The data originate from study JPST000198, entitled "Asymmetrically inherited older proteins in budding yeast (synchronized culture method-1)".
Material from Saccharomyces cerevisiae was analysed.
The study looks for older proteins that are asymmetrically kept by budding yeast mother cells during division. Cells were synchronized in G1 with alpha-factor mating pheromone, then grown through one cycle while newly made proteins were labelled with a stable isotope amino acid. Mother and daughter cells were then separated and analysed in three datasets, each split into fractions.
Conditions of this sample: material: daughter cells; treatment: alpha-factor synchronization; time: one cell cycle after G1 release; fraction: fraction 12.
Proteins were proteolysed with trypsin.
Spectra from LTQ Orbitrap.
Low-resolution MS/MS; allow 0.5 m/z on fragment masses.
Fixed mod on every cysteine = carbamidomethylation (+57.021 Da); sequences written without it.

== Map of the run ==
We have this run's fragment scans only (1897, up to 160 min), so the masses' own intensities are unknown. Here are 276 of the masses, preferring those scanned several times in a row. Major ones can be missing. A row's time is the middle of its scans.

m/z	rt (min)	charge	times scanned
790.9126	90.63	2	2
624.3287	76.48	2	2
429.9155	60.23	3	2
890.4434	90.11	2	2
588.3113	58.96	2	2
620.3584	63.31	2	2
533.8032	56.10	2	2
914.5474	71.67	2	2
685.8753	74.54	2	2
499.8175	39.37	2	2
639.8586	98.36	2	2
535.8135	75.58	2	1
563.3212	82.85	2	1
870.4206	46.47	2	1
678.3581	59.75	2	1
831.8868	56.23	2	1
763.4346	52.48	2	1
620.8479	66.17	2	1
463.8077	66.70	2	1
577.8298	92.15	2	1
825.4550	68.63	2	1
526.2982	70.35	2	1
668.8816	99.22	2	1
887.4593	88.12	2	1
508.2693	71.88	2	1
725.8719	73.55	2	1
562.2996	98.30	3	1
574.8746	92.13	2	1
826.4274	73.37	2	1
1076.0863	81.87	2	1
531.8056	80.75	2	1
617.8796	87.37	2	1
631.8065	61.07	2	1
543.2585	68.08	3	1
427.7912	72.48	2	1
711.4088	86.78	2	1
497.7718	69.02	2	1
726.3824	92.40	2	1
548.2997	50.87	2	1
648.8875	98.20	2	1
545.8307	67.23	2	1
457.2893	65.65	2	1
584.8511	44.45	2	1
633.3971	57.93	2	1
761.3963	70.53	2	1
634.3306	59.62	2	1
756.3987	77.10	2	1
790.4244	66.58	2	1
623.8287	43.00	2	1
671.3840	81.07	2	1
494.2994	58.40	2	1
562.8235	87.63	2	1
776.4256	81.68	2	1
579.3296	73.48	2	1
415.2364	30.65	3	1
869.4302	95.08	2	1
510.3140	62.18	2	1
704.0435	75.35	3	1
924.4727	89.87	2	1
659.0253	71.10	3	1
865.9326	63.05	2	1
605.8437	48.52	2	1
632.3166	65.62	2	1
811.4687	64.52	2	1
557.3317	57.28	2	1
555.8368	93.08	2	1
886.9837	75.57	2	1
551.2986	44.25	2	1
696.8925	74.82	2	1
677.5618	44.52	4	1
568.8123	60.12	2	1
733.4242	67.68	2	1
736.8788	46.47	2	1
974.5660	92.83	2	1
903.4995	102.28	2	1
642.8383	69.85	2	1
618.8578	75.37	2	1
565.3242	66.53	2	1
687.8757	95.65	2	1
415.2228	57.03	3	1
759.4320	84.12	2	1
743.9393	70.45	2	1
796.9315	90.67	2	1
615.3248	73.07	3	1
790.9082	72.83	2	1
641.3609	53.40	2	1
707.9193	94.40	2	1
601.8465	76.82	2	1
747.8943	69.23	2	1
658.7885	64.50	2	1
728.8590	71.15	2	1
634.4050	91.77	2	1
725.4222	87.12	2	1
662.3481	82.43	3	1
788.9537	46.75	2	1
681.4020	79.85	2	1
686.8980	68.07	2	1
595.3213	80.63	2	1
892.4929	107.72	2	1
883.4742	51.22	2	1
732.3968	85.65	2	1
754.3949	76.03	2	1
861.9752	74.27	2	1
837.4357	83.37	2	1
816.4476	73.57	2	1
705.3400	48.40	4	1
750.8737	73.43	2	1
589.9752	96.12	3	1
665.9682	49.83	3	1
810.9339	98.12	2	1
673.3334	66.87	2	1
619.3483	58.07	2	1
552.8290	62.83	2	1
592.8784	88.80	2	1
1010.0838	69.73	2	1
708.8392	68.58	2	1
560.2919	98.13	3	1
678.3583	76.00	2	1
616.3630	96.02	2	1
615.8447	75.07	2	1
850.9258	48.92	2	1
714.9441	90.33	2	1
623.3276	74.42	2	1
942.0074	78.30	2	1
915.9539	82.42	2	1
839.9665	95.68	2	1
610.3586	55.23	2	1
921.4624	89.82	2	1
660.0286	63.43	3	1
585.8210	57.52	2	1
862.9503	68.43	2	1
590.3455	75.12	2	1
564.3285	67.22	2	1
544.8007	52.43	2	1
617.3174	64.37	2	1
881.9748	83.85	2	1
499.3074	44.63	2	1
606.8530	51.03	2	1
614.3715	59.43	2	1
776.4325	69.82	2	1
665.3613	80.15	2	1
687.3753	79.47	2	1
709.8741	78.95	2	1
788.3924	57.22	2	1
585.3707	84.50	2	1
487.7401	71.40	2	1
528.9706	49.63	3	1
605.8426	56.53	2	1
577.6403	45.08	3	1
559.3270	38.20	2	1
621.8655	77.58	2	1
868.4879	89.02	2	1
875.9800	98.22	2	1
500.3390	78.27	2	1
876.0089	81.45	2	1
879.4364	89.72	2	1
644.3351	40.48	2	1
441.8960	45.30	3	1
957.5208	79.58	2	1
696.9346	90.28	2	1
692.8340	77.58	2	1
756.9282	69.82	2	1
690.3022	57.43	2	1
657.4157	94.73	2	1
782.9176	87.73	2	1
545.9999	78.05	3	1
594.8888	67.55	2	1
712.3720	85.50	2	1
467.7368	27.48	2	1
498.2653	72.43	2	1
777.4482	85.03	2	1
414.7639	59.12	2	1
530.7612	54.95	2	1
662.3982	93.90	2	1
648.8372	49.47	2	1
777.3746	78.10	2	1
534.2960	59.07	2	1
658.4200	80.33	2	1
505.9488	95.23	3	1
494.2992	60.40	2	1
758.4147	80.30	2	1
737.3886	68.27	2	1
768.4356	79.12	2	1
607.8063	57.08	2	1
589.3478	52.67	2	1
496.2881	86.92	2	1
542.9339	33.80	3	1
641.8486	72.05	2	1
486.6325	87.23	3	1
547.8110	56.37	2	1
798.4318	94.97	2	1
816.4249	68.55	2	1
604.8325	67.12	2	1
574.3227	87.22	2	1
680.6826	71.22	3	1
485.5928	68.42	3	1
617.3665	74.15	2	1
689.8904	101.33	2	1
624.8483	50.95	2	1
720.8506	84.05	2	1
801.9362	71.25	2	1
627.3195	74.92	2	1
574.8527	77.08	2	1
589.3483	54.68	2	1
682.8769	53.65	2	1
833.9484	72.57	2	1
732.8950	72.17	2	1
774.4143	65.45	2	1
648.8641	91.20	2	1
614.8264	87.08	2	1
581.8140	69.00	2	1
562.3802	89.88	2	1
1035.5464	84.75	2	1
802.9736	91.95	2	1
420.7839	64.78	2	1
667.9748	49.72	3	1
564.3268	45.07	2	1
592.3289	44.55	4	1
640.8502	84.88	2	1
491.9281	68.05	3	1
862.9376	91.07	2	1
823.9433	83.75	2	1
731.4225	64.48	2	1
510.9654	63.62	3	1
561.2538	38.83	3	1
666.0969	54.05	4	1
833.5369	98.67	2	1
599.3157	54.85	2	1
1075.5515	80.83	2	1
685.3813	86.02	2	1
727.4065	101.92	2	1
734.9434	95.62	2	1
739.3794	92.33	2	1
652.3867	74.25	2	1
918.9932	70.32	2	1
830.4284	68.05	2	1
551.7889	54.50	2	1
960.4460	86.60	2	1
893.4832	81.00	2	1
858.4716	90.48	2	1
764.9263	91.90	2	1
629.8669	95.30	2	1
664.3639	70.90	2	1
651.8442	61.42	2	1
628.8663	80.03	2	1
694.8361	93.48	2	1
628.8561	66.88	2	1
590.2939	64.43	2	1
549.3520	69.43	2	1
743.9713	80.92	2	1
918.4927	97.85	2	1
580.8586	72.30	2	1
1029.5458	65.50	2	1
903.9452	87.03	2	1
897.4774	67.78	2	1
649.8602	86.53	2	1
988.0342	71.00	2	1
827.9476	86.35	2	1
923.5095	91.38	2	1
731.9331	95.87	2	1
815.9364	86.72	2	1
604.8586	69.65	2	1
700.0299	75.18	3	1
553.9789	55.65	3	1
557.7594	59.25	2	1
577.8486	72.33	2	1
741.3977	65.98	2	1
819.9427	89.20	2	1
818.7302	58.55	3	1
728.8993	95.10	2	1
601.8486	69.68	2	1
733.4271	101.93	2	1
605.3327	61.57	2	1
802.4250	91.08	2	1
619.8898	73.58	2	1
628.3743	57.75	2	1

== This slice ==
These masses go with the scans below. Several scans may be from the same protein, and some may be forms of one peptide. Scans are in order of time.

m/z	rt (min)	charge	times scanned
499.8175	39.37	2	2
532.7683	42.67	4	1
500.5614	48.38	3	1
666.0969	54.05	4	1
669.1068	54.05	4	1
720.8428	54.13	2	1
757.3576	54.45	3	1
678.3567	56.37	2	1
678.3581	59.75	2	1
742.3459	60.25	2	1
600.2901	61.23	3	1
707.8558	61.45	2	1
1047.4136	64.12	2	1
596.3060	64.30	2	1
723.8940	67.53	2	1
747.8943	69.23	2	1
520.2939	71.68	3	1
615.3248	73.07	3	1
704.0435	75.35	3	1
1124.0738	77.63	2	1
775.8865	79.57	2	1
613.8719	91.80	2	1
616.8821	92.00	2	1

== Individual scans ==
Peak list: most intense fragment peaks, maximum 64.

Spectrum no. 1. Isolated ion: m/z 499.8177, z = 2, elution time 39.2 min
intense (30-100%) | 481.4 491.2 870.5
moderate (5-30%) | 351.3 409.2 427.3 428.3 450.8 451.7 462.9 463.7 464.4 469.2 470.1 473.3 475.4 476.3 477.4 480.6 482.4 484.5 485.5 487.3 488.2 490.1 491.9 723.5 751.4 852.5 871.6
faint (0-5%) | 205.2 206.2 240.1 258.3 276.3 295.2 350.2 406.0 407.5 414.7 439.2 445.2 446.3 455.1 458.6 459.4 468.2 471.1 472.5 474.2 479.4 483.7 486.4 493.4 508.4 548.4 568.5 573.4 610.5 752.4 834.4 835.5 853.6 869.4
Assigned peaks: -
What it could be: unassigned

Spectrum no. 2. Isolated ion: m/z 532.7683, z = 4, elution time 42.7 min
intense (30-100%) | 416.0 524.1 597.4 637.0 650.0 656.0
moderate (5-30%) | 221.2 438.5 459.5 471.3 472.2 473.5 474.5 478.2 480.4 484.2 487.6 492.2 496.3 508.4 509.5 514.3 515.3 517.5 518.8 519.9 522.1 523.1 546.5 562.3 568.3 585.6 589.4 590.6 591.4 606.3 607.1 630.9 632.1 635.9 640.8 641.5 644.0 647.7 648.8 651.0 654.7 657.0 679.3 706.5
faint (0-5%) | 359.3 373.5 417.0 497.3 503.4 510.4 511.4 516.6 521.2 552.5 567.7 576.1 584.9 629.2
Assigned peaks: 589.4 -> y5 or b5; 706.5 -> y13^2+
What it could be:
#1 TETKEQNEPKPVTGGEEVR [90%]
Protein: Uncharacterized protein YIL161W (YIL161W, P40449)

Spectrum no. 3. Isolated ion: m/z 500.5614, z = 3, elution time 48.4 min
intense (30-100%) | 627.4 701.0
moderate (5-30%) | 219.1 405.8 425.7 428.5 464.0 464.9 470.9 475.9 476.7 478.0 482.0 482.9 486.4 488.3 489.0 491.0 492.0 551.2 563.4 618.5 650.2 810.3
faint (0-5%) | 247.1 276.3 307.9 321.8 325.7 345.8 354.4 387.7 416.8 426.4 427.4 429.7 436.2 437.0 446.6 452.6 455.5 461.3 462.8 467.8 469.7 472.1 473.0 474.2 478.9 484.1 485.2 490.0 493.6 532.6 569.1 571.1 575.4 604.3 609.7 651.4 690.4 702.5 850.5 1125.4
Assigned peaks: 219.1 -> a2; 247.1 -> b2; 405.8 -> y6^2+; 425.7 -> b7^2+; 551.2 -> y4; 563.4 -> y9^2+; 627.4 -> y10^2+; 650.2 -> y5; 651.4 -> y5 isotope; 690.4 -> b6; 701.0 -> y11^2+; 810.3 -> y6; 1125.4 -> y9
What it could be:
#1 VFKPSMCVDCEK [99%]
Protein: Uncharacterized protein YDL144C (YDL144C, Q07589)

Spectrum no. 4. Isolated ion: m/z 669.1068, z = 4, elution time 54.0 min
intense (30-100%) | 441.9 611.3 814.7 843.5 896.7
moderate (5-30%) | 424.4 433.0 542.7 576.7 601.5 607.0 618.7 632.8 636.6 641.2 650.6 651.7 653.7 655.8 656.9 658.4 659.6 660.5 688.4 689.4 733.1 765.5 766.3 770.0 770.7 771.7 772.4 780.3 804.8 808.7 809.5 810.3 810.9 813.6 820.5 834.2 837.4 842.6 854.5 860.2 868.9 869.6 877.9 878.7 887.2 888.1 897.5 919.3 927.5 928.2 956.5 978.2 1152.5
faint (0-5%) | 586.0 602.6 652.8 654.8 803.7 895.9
Assigned peaks: 441.9 -> y8^2+; 542.7 -> y14^3+; 601.5 -> y5; 688.4 -> y6 or y12^2+; 770.0 -> y13^2+; 813.6 -> y14^2+; 820.5 -> b7; 877.9 -> y15^2+; 896.7 -> b15^2+; 927.5 -> y16^2+; 978.2 -> y17^2+
What it could be:
#1 ILK(+6.02)DDQTVESYHIQDGHSVHLVK(+6.02) [99%]
Protein: Ubiquitin domain-containing protein DSK2 (DSK2, P48510)

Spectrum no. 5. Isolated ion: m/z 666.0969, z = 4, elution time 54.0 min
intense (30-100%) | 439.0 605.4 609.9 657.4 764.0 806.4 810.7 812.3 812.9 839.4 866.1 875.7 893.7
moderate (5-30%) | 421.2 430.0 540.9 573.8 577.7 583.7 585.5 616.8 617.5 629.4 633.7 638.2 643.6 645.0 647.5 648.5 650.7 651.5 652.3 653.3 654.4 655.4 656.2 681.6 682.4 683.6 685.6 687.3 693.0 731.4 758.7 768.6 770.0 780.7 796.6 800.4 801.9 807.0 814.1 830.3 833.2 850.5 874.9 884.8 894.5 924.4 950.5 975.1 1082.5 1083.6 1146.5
Assigned peaks: 439.0 -> y8^2+; 540.9 -> y14^3+; 583.7 -> y15^3+; 585.5 -> b5; 616.8 -> y11^2+ or y16^3+; 682.4 -> y6; 685.6 -> y12^2+; 693.0 -> y18^3+; 806.4 -> b21^3+; 810.7 -> y14^2+; 839.4 -> b22^3+; 874.9 -> y15^2+; 893.7 -> b15^2+; 924.4 -> y16^2+; 975.1 -> y17^2+
What it could be:
#1 ILKDDQTVESYHIQDGHSVHLVK [99%]
Protein: Ubiquitin domain-containing protein DSK2 (DSK2, P48510)

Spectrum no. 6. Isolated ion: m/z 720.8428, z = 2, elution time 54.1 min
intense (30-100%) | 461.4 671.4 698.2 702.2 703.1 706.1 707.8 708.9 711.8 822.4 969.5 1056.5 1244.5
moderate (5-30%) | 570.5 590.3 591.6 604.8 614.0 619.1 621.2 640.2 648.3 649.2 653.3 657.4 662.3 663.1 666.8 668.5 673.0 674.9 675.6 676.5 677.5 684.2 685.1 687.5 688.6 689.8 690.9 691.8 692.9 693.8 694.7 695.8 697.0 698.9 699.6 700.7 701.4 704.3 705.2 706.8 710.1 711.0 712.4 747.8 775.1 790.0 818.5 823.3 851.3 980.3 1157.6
Assigned peaks: 461.4 -> y4; 590.3 -> y5; 671.4 -> y12^2+; 704.3 -> y6-17; 711.8 -> precursor-18^2+; 822.4 -> y7; 823.3 -> y7 isotope; 969.5 -> y8; 1056.5 -> y9; 1157.6 -> y10; 1244.5 -> y11
What it could be:
#1 VPSTSFTMEGTQR [99%]
Protein: GID complex subunit 1 (VID30, P53076)

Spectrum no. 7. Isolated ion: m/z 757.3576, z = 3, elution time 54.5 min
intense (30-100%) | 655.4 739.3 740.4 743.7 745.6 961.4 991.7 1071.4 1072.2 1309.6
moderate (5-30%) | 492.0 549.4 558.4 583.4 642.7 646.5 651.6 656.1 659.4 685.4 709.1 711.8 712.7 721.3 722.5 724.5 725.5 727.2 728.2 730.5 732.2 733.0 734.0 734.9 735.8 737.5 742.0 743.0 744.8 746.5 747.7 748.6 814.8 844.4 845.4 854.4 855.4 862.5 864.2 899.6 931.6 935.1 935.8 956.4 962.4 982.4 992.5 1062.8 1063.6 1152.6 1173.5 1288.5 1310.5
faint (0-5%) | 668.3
Assigned peaks: 492.0 -> y7^2+; 549.4 -> y8^2+; 655.4 -> y10^2+; 668.3 -> y5; 724.5 -> y12-18^2+; 844.4 -> b8-18; 854.4 -> y6; 862.5 -> b8; 864.2 -> y14^2+; 899.6 -> y15^2+; 935.1 -> y16^2+; 961.4 -> b9; 962.4 -> b9 isotope; 991.7 -> y17^2+; 1071.4 -> y18^2+; 1173.5 -> b11; 1288.5 -> b12; 1309.6 -> y10; 1310.5 -> y10 isotope
What it could be:
#1 KCIAACTGVPDDKWEQTYK [99%]
Protein: Fatty acid synthase subunit beta (FAS1, P07149)

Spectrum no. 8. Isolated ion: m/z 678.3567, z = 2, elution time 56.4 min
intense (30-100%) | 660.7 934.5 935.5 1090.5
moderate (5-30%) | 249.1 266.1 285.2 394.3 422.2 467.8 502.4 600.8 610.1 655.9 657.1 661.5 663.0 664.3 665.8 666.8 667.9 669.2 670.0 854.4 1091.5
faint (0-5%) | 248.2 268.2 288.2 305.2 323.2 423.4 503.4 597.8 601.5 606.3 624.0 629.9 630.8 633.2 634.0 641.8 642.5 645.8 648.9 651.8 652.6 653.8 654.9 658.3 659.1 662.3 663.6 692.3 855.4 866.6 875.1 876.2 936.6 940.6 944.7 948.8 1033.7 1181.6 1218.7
Assigned peaks: 248.2 -> b2-18; 249.1 -> b2-17; 266.1 -> b2; 288.2 -> y2; 305.2 -> b3-18; 323.2 -> b3; 422.2 -> b4; 423.4 -> b4 isotope; 467.8 -> y8^2+; 502.4 -> y4; 503.4 -> y4 isotope; 669.2 -> precursor-18^2+; 854.4 -> b8; 855.4 -> b8 isotope; 934.5 -> y8; 935.5 -> y8 isotope; 1033.7 -> y9; 1090.5 -> y10; 1091.5 -> y10 isotope; 1181.6 -> b11; 1218.7 -> y11
What it could be:
#1 HQGVPGYDTIIR [99%]
Protein: Protein SKG3 (SKG3, Q06315)

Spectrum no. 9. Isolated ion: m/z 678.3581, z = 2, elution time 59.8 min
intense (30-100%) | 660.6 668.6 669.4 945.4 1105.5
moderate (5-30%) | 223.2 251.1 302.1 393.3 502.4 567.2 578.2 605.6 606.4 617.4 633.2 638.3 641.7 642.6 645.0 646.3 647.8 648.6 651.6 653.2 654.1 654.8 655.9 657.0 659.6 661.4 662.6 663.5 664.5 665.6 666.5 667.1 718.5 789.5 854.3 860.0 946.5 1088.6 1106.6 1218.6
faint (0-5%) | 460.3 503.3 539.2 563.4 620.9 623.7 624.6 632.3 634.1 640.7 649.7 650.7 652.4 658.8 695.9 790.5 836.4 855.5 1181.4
Assigned peaks: 223.2 -> a2; 251.1 -> b2; 393.3 -> b3-18; 502.4 -> y4; 503.3 -> y4 isotope; 539.2 -> a5; 567.2 -> b5; 617.4 -> y5; 638.3 -> b6; 669.4 -> precursor-18^2+; 718.5 -> y6; 789.5 -> y7; 790.5 -> y7 isotope; 836.4 -> b8-18; 854.3 -> b8; 855.5 -> b8 isotope; 945.4 -> y9; 946.5 -> y9 isotope; 1105.5 -> y10; 1106.6 -> y10 isotope; 1181.4 -> b11; 1218.6 -> y11
What it could be:
#1 HLCGVATDLTLR [99%]
Protein: tRNA:m(4)X modification enzyme TRM13 (TRM13, Q12383)

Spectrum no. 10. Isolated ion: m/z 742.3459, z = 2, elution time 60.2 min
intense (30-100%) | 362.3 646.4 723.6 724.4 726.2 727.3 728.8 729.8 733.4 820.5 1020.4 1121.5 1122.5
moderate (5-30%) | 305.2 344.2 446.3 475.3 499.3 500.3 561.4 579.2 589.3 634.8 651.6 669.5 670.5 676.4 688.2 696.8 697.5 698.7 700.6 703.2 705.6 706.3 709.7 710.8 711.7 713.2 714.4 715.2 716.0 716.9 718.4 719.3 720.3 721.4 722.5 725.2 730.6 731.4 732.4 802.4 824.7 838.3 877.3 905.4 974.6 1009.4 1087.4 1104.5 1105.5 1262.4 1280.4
Assigned peaks: 305.2 -> y3; 344.2 -> y4-18; 362.3 -> y4; 446.3 -> b5-18; 475.3 -> y5; 561.4 -> y11^2+ or b6-18; 579.2 -> b6; 589.3 -> y6; 634.8 -> y12^2+; 646.4 -> y7; 733.4 -> precursor-18^2+; 838.3 -> b8; 877.3 -> b9-18; 905.4 -> y9; 1009.4 -> b10; 1020.4 -> y10; 1104.5 -> b11-18 or y11-17; 1121.5 -> y11
What it could be:
#1 GGTFTDCVGNIGTGK [99%]
Protein: 5-oxoprolinase (OXP1, P28273)

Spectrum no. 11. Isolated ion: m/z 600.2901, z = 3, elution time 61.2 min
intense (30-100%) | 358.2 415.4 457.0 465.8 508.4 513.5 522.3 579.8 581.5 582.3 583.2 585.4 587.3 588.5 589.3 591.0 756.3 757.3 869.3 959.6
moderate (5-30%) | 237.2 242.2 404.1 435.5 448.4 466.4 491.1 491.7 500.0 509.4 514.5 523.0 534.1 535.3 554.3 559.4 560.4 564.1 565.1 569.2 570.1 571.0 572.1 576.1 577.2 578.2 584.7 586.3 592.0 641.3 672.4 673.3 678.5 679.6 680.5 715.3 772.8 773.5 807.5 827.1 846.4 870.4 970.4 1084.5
Assigned peaks: 237.2 -> b2; 358.2 -> b6^2+; 415.4 -> b7^2+; 435.5 -> y7^2+; 465.8 -> b8^2+; 522.3 -> b9^2+; 554.3 -> y4; 569.2 -> b5-18; 579.8 -> b10^2+; 587.3 -> b5; 641.3 -> y5; 715.3 -> b6; 756.3 -> y6; 757.3 -> y6 isotope; 827.1 -> b14^2+; 869.3 -> y7; 870.4 -> y7 isotope; 970.4 -> y8; 1084.5 -> y9
What it could be:
#1 VHHNVQNTIDSMFEK [99%]
Protein: HMG2-induced ER-remodeling protein 1 (HER1, Q12276)

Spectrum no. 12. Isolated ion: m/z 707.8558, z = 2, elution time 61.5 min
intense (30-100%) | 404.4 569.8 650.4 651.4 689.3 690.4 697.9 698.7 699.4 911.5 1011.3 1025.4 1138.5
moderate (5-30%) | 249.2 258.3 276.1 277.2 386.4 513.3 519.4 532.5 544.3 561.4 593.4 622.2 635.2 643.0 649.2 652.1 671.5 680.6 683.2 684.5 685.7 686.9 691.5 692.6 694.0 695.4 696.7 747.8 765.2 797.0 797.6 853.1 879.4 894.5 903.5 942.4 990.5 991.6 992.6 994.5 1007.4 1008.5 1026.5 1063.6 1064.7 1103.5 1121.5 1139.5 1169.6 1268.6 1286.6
Assigned peaks: 249.2 -> a2; 276.1 -> y2; 277.2 -> b2; 386.4 -> y3-18; 404.4 -> y3; 513.3 -> y8^2+; 519.4 -> y4; 569.8 -> y9^2+; 650.4 -> y5; 651.4 -> y10^2+; 698.7 -> precursor-18^2+; 765.2 -> b6; 797.6 -> y6; 879.4 -> b7-17; 894.5 -> y7-17; 911.5 -> y7; 994.5 -> b8-17; 1007.4 -> y8-18; 1008.5 -> y8-17; 1011.3 -> b8; 1025.4 -> y8; 1026.5 -> y8 isotope; 1121.5 -> b9-18 or y9-17; 1138.5 -> y9; 1268.6 -> b10
What it could be:
#1 IYINNFMDKEK [99%]
Protein: Polyphosphatidylinositol phosphatase INP53 (INP53, Q12271)

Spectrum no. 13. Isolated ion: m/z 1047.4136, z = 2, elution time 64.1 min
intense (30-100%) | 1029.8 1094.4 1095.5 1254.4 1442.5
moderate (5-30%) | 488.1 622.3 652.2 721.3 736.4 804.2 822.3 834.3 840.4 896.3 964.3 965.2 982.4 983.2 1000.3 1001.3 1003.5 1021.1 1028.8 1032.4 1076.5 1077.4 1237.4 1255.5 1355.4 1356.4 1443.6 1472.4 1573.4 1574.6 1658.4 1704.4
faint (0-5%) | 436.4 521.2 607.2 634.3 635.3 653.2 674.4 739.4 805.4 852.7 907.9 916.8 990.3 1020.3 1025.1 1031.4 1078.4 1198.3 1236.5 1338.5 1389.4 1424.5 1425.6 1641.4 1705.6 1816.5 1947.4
Assigned peaks: 521.2 -> b5; 622.3 -> y6; 634.3 -> b6-18; 652.2 -> b6; 653.2 -> b6 isotope; 721.3 -> b7-18; 736.4 -> y7; 739.4 -> b7; 822.3 -> b8-18; 840.4 -> b8; 852.7 -> y15^2+; 896.3 -> y8; 916.8 -> y16^2+; 982.4 -> b9-18; 990.3 -> y17^2+; 1000.3 -> b9; 1001.3 -> b9 isotope; 1076.5 -> y10-18; 1094.4 -> y10; 1095.5 -> y10 isotope; 1198.3 -> b11; 1236.5 -> y11-18; 1237.4 -> y11-17; 1254.4 -> y11; 1255.5 -> y11 isotope; 1338.5 -> y12-17; 1355.4 -> y12; 1356.4 -> y12 isotope; 1424.5 -> y13-18; 1442.5 -> y13; 1443.6 -> y13 isotope; 1472.4 -> b13; 1573.4 -> y14; 1574.6 -> y14 isotope; 1658.4 -> b15; 1704.4 -> y15; 1705.6 -> y15 isotope; 1816.5 -> b17
What it could be:
#1 GGFQMMSTCPTCNGEGTMK [99%]
Protein: DnaJ homolog 1, mitochondrial (MDJ1, P35191)

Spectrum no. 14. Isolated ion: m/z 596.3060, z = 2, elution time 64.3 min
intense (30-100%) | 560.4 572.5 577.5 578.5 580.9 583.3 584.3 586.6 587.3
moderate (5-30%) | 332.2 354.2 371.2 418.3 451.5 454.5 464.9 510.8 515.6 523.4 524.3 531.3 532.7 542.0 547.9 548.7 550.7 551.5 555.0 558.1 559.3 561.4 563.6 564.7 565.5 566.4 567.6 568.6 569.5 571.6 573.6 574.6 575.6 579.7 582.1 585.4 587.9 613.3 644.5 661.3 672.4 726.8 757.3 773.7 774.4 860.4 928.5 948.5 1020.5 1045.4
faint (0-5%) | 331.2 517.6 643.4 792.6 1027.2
Assigned peaks: 331.2 -> y3; 332.2 -> b3; 418.3 -> y4; 510.8 -> y9^2+; 531.3 -> y5; 587.3 -> precursor-18^2+; 644.5 -> y6; 661.3 -> b6; 757.3 -> b7-17; 774.4 -> b7; 860.4 -> y8; 1020.5 -> y9; 1045.4 -> b10
What it could be:
#1 GNCSEILSLAK [99%]
Protein: Thiamine biosynthetic bifunctional enzyme (THI6, P41835)

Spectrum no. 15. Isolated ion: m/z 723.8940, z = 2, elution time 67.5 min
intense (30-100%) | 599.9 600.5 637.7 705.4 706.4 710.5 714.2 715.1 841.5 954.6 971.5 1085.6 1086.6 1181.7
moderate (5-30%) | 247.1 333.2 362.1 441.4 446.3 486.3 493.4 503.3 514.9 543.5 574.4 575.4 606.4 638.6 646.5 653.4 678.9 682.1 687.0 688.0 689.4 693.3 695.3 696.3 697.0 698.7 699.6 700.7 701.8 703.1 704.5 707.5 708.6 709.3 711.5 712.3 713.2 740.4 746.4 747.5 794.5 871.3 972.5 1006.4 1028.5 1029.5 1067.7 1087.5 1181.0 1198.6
Assigned peaks: 441.4 -> y3; 493.4 -> b4; 606.4 -> b5; 653.4 -> y5; 689.4 -> b6-18; 740.4 -> y6; 794.5 -> b7; 841.5 -> y7; 954.6 -> y8; 1006.4 -> b9; 1067.7 -> y9; 1181.7 -> y10
What it could be:
#1 HQNIITSPDFLR(+6.02) [99%]
Protein: Transcriptional activator/repressor GIS1 (GIS1, Q03833)

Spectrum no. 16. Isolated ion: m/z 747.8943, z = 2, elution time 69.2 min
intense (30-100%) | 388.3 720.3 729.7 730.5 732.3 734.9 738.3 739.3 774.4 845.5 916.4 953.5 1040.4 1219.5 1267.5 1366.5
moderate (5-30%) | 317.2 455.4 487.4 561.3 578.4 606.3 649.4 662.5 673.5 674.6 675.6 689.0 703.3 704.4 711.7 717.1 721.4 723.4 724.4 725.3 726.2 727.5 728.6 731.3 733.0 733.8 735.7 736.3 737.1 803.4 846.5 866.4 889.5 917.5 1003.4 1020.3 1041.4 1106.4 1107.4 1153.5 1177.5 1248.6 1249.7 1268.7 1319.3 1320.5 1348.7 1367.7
Assigned peaks: 606.3 -> y5; 724.4 -> b7-18; 866.4 -> y7; 889.5 -> b8; 953.5 -> y8; 1003.4 -> b9; 1040.4 -> y9; 1041.4 -> y9 isotope; 1153.5 -> y10; 1219.5 -> b11; 1267.5 -> y11; 1268.7 -> y11 isotope; 1366.5 -> y12; 1367.7 -> y12 isotope
What it could be:
#1 KVNLSSLFNSEEK [99%]
Protein: WD repeat-containing protein JIP5 (JIP5, Q06214)

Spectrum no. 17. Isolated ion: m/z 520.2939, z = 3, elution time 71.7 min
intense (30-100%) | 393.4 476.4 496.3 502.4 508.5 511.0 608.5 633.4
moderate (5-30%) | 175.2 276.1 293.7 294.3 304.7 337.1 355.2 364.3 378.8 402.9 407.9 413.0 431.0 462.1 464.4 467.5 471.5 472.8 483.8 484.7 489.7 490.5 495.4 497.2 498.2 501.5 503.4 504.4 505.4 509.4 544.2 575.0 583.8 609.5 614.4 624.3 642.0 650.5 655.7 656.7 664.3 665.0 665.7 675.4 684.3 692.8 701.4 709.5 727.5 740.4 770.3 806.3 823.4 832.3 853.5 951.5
Assigned peaks: 294.3 -> y2; 393.4 -> y3; 467.5 -> b8-18^2+; 476.4 -> b8^2+; 511.0 -> b9-18^2+; 575.0 -> b10-18^2+; 583.8 -> b10^2+; 608.5 -> y5; 609.5 -> y5 isotope; 633.4 -> b11^2+; 656.7 -> y11^2+; 951.5 -> b8
What it could be:
#1 IK(+6.02)NEESMLSQVLR(+6.02) [25%]
#2 another sequence or form [75%]
Protein: ISWI chromatin-remodeling complex ATPase ISW1 (ISW1, P38144), if the peptide is right

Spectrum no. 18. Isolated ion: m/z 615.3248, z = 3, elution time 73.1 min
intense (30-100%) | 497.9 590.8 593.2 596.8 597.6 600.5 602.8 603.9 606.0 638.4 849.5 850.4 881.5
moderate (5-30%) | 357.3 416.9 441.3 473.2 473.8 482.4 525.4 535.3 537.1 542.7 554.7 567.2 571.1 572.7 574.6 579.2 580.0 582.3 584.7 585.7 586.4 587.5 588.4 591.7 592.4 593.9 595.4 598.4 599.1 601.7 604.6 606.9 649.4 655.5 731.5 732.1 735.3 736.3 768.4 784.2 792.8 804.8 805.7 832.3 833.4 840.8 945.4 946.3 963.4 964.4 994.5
Assigned peaks: 357.3 -> b3 or y3-18; 441.3 -> b8^2+; 482.4 -> y8^2+; 497.9 -> b9^2+; 535.3 -> y4; 554.7 -> b10^2+; 595.4 -> y10^2+; 649.4 -> y5; 735.3 -> b13^2+ or y13-18^2+; 736.3 -> y6; 768.4 -> b7; 792.8 -> b14^2+; 832.3 -> y7-18; 833.4 -> y7-17; 849.5 -> b15^2+; 850.4 -> y7; 881.5 -> b8; 963.4 -> y8; 964.4 -> y8 isotope; 994.5 -> b9
What it could be:
#1 DIKPSNLLLNSNCDLK [50%]
#2 DLKPSNLLINSNCDLK [50%]
Leucine and isoleucine cannot be told apart here.
Protein: Mitogen-activated protein kinase KSS1 (KSS1, P14681) (or a close relative)

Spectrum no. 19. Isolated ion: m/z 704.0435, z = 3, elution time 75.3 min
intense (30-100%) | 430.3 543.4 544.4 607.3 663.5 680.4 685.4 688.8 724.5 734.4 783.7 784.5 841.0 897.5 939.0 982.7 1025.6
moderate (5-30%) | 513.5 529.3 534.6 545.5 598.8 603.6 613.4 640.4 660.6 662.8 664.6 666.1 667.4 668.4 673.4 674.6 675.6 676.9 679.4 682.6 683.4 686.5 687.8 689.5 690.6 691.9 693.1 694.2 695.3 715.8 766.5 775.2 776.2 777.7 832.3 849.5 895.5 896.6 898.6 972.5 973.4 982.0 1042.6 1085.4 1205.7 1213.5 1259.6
Assigned peaks: -
What it could be: no reliable match

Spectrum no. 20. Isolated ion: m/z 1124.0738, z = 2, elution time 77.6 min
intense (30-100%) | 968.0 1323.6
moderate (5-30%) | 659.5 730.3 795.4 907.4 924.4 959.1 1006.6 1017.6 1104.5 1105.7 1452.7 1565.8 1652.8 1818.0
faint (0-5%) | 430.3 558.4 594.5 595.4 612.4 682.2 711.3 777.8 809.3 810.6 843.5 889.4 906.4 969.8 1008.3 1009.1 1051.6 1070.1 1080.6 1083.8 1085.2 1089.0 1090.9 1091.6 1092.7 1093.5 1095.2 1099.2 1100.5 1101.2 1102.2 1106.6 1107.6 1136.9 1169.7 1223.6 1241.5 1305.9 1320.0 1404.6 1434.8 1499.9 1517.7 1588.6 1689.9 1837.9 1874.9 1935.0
Assigned peaks: 430.3 -> y4; 558.4 -> y5; 659.5 -> y6; 730.3 -> y7; 795.4 -> b8; 843.5 -> y8; 907.4 -> b9-17; 924.4 -> b9; 959.1 -> y18-18^2+; 968.0 -> y18^2+; 1006.6 -> y9; 1017.6 -> y19^2+; 1241.5 -> b12; 1323.6 -> y12; 1404.6 -> b13; 1434.8 -> y13-18; 1452.7 -> y13; 1517.7 -> b14; 1565.8 -> y14; 1652.8 -> y15; 1818.0 -> b17; 1874.9 -> b18; 1935.0 -> y18
What it could be:
#1 VNVPGQSIEPGYYIATQGPTR [99%]
Protein: Tyrosine-protein phosphatase 1 (PTP1, P25044)

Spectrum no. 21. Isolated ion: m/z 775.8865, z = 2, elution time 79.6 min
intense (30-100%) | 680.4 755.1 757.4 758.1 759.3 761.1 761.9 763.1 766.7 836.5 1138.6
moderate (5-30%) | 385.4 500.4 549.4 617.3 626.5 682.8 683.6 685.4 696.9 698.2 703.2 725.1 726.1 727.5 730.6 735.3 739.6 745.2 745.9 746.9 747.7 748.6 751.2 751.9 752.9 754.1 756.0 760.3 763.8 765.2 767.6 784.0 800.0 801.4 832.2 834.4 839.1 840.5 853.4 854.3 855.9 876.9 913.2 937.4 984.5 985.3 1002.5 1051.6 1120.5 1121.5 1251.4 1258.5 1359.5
Assigned peaks: 385.4 -> a4; 500.4 -> b5; 549.4 -> y4; 626.5 -> y11^2+; 680.4 -> y5; 682.8 -> y12^2+; 747.7 -> y13^2+; 766.7 -> precursor-18^2+; 836.5 -> y7; 937.4 -> y8; 984.5 -> b10-18; 1002.5 -> b10; 1051.6 -> y9; 1121.5 -> y10-17; 1138.6 -> y10; 1258.5 -> b12-17
What it could be:
#1 GELLSNTGVMCLTR [99%]
Protein: D-serine dehydratase (DSD1, P53095)

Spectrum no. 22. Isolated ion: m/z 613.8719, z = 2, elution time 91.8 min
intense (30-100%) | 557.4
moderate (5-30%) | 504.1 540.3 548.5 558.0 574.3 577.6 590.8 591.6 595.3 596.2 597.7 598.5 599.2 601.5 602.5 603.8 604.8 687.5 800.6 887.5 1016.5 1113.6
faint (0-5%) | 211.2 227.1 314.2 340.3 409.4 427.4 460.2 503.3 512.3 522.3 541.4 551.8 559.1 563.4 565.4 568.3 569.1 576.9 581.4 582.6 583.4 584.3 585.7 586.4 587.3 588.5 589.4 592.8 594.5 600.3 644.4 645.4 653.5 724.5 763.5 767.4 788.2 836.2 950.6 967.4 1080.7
Assigned peaks: 460.2 -> y4; 512.3 -> a5; 522.3 -> b5-18; 540.3 -> b5; 541.4 -> b5 isotope; 548.5 -> y10-18^2+; 557.4 -> y10^2+; 574.3 -> y5; 604.8 -> precursor-18^2+; 653.5 -> b6; 687.5 -> y6; 767.4 -> b7; 800.6 -> y7; 887.5 -> y8; 967.4 -> b9; 1016.5 -> y9; 1080.7 -> b10; 1113.6 -> y10
What it could be:
#1 IPESLINSLIK [99%]
Protein: Saccharolysin (PRD1, P25375)

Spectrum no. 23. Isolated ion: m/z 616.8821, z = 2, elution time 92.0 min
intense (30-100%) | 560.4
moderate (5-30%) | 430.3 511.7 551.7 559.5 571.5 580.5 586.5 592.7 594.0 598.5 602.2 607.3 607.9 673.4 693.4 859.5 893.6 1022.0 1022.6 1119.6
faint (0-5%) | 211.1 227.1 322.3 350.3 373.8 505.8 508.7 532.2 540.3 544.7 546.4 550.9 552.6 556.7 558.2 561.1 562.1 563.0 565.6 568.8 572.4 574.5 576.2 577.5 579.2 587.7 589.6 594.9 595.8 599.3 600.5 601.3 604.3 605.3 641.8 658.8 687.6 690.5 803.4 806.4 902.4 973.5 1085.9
Compared with scan 22, the neutral mass is about 6.02 Da heavier. Recurring here: scan 22's b5. Moved by the same mass, divided by the ion's charge: that scan's y5 to 580.5, y6 to 693.4, y8 to 893.6, y9 to 1022.6, y10^2+ to 560.4.
Assigned peaks: 540.3 -> b5; 560.4 -> y10^2+; 580.5 -> y5; 607.9 -> precursor-18^2+; 693.4 -> y6; 893.6 -> y8; 1022.6 -> y9
What it could be:
#1 IPESLINSLIK(+6.02) [99%]
Protein: Saccharolysin (PRD1, P25375)

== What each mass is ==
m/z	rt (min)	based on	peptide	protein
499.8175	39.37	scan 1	unknown	-
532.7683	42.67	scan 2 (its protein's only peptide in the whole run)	TETKEQNEPKPVTGGEEVR	YIL161W (rests on one peptide)
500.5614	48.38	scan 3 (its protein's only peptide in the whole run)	VFKPSMCVDCEK	YDL144C (rests on one peptide)
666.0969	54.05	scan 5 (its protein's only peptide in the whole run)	ILKDDQTVESYHIQDGHSVHLVK	DSK2 (rests on one peptide)
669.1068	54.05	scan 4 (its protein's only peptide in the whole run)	ILK(+6.02)DDQTVESYHIQDGHSVHLVK(+6.02)	DSK2 (rests on one peptide)
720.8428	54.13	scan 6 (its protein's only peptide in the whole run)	VPSTSFTMEGTQR	VID30 (rests on one peptide)
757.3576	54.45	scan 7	KCIAACTGVPDDKWEQTYK	FAS1
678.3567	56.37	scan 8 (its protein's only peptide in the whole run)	HQGVPGYDTIIR	SKG3 (rests on one peptide)
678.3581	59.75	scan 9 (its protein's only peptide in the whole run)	HLCGVATDLTLR	TRM13 (rests on one peptide)
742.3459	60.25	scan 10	GGTFTDCVGNIGTGK	OXP1
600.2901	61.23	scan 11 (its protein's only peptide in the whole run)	VHHNVQNTIDSMFEK	HER1 (rests on one peptide)
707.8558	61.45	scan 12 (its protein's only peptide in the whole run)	IYINNFMDKEK	INP53 (rests on one peptide)
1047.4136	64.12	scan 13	GGFQMMSTCPTCNGEGTMK	MDJ1
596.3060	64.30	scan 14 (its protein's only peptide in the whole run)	GNCSEILSLAK	THI6 (rests on one peptide)
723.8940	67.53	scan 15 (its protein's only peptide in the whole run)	HQNIITSPDFLR(+6.02)	GIS1 (rests on one peptide)
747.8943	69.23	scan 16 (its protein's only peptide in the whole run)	KVNLSSLFNSEEK	JIP5 (rests on one peptide)
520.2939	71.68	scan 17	IK(+6.02)NEESMLSQVLR(+6.02) (only a guess)	ISW1, if the peptide is right
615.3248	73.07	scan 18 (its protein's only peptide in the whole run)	DIKPSNLLLNSNCDLK (I or L uncertain)	KSS1 (or a close relative) (rests on one peptide)
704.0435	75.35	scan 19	unknown	-
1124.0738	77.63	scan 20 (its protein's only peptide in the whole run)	VNVPGQSIEPGYYIATQGPTR	PTP1 (rests on one peptide)
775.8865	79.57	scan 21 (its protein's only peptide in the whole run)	GELLSNTGVMCLTR	DSD1 (rests on one peptide)
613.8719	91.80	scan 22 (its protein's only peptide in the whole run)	IPESLINSLIK	PRD1 (rests on one peptide)
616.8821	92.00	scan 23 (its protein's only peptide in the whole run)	IPESLINSLIK(+6.02)	PRD1 (rests on one peptide)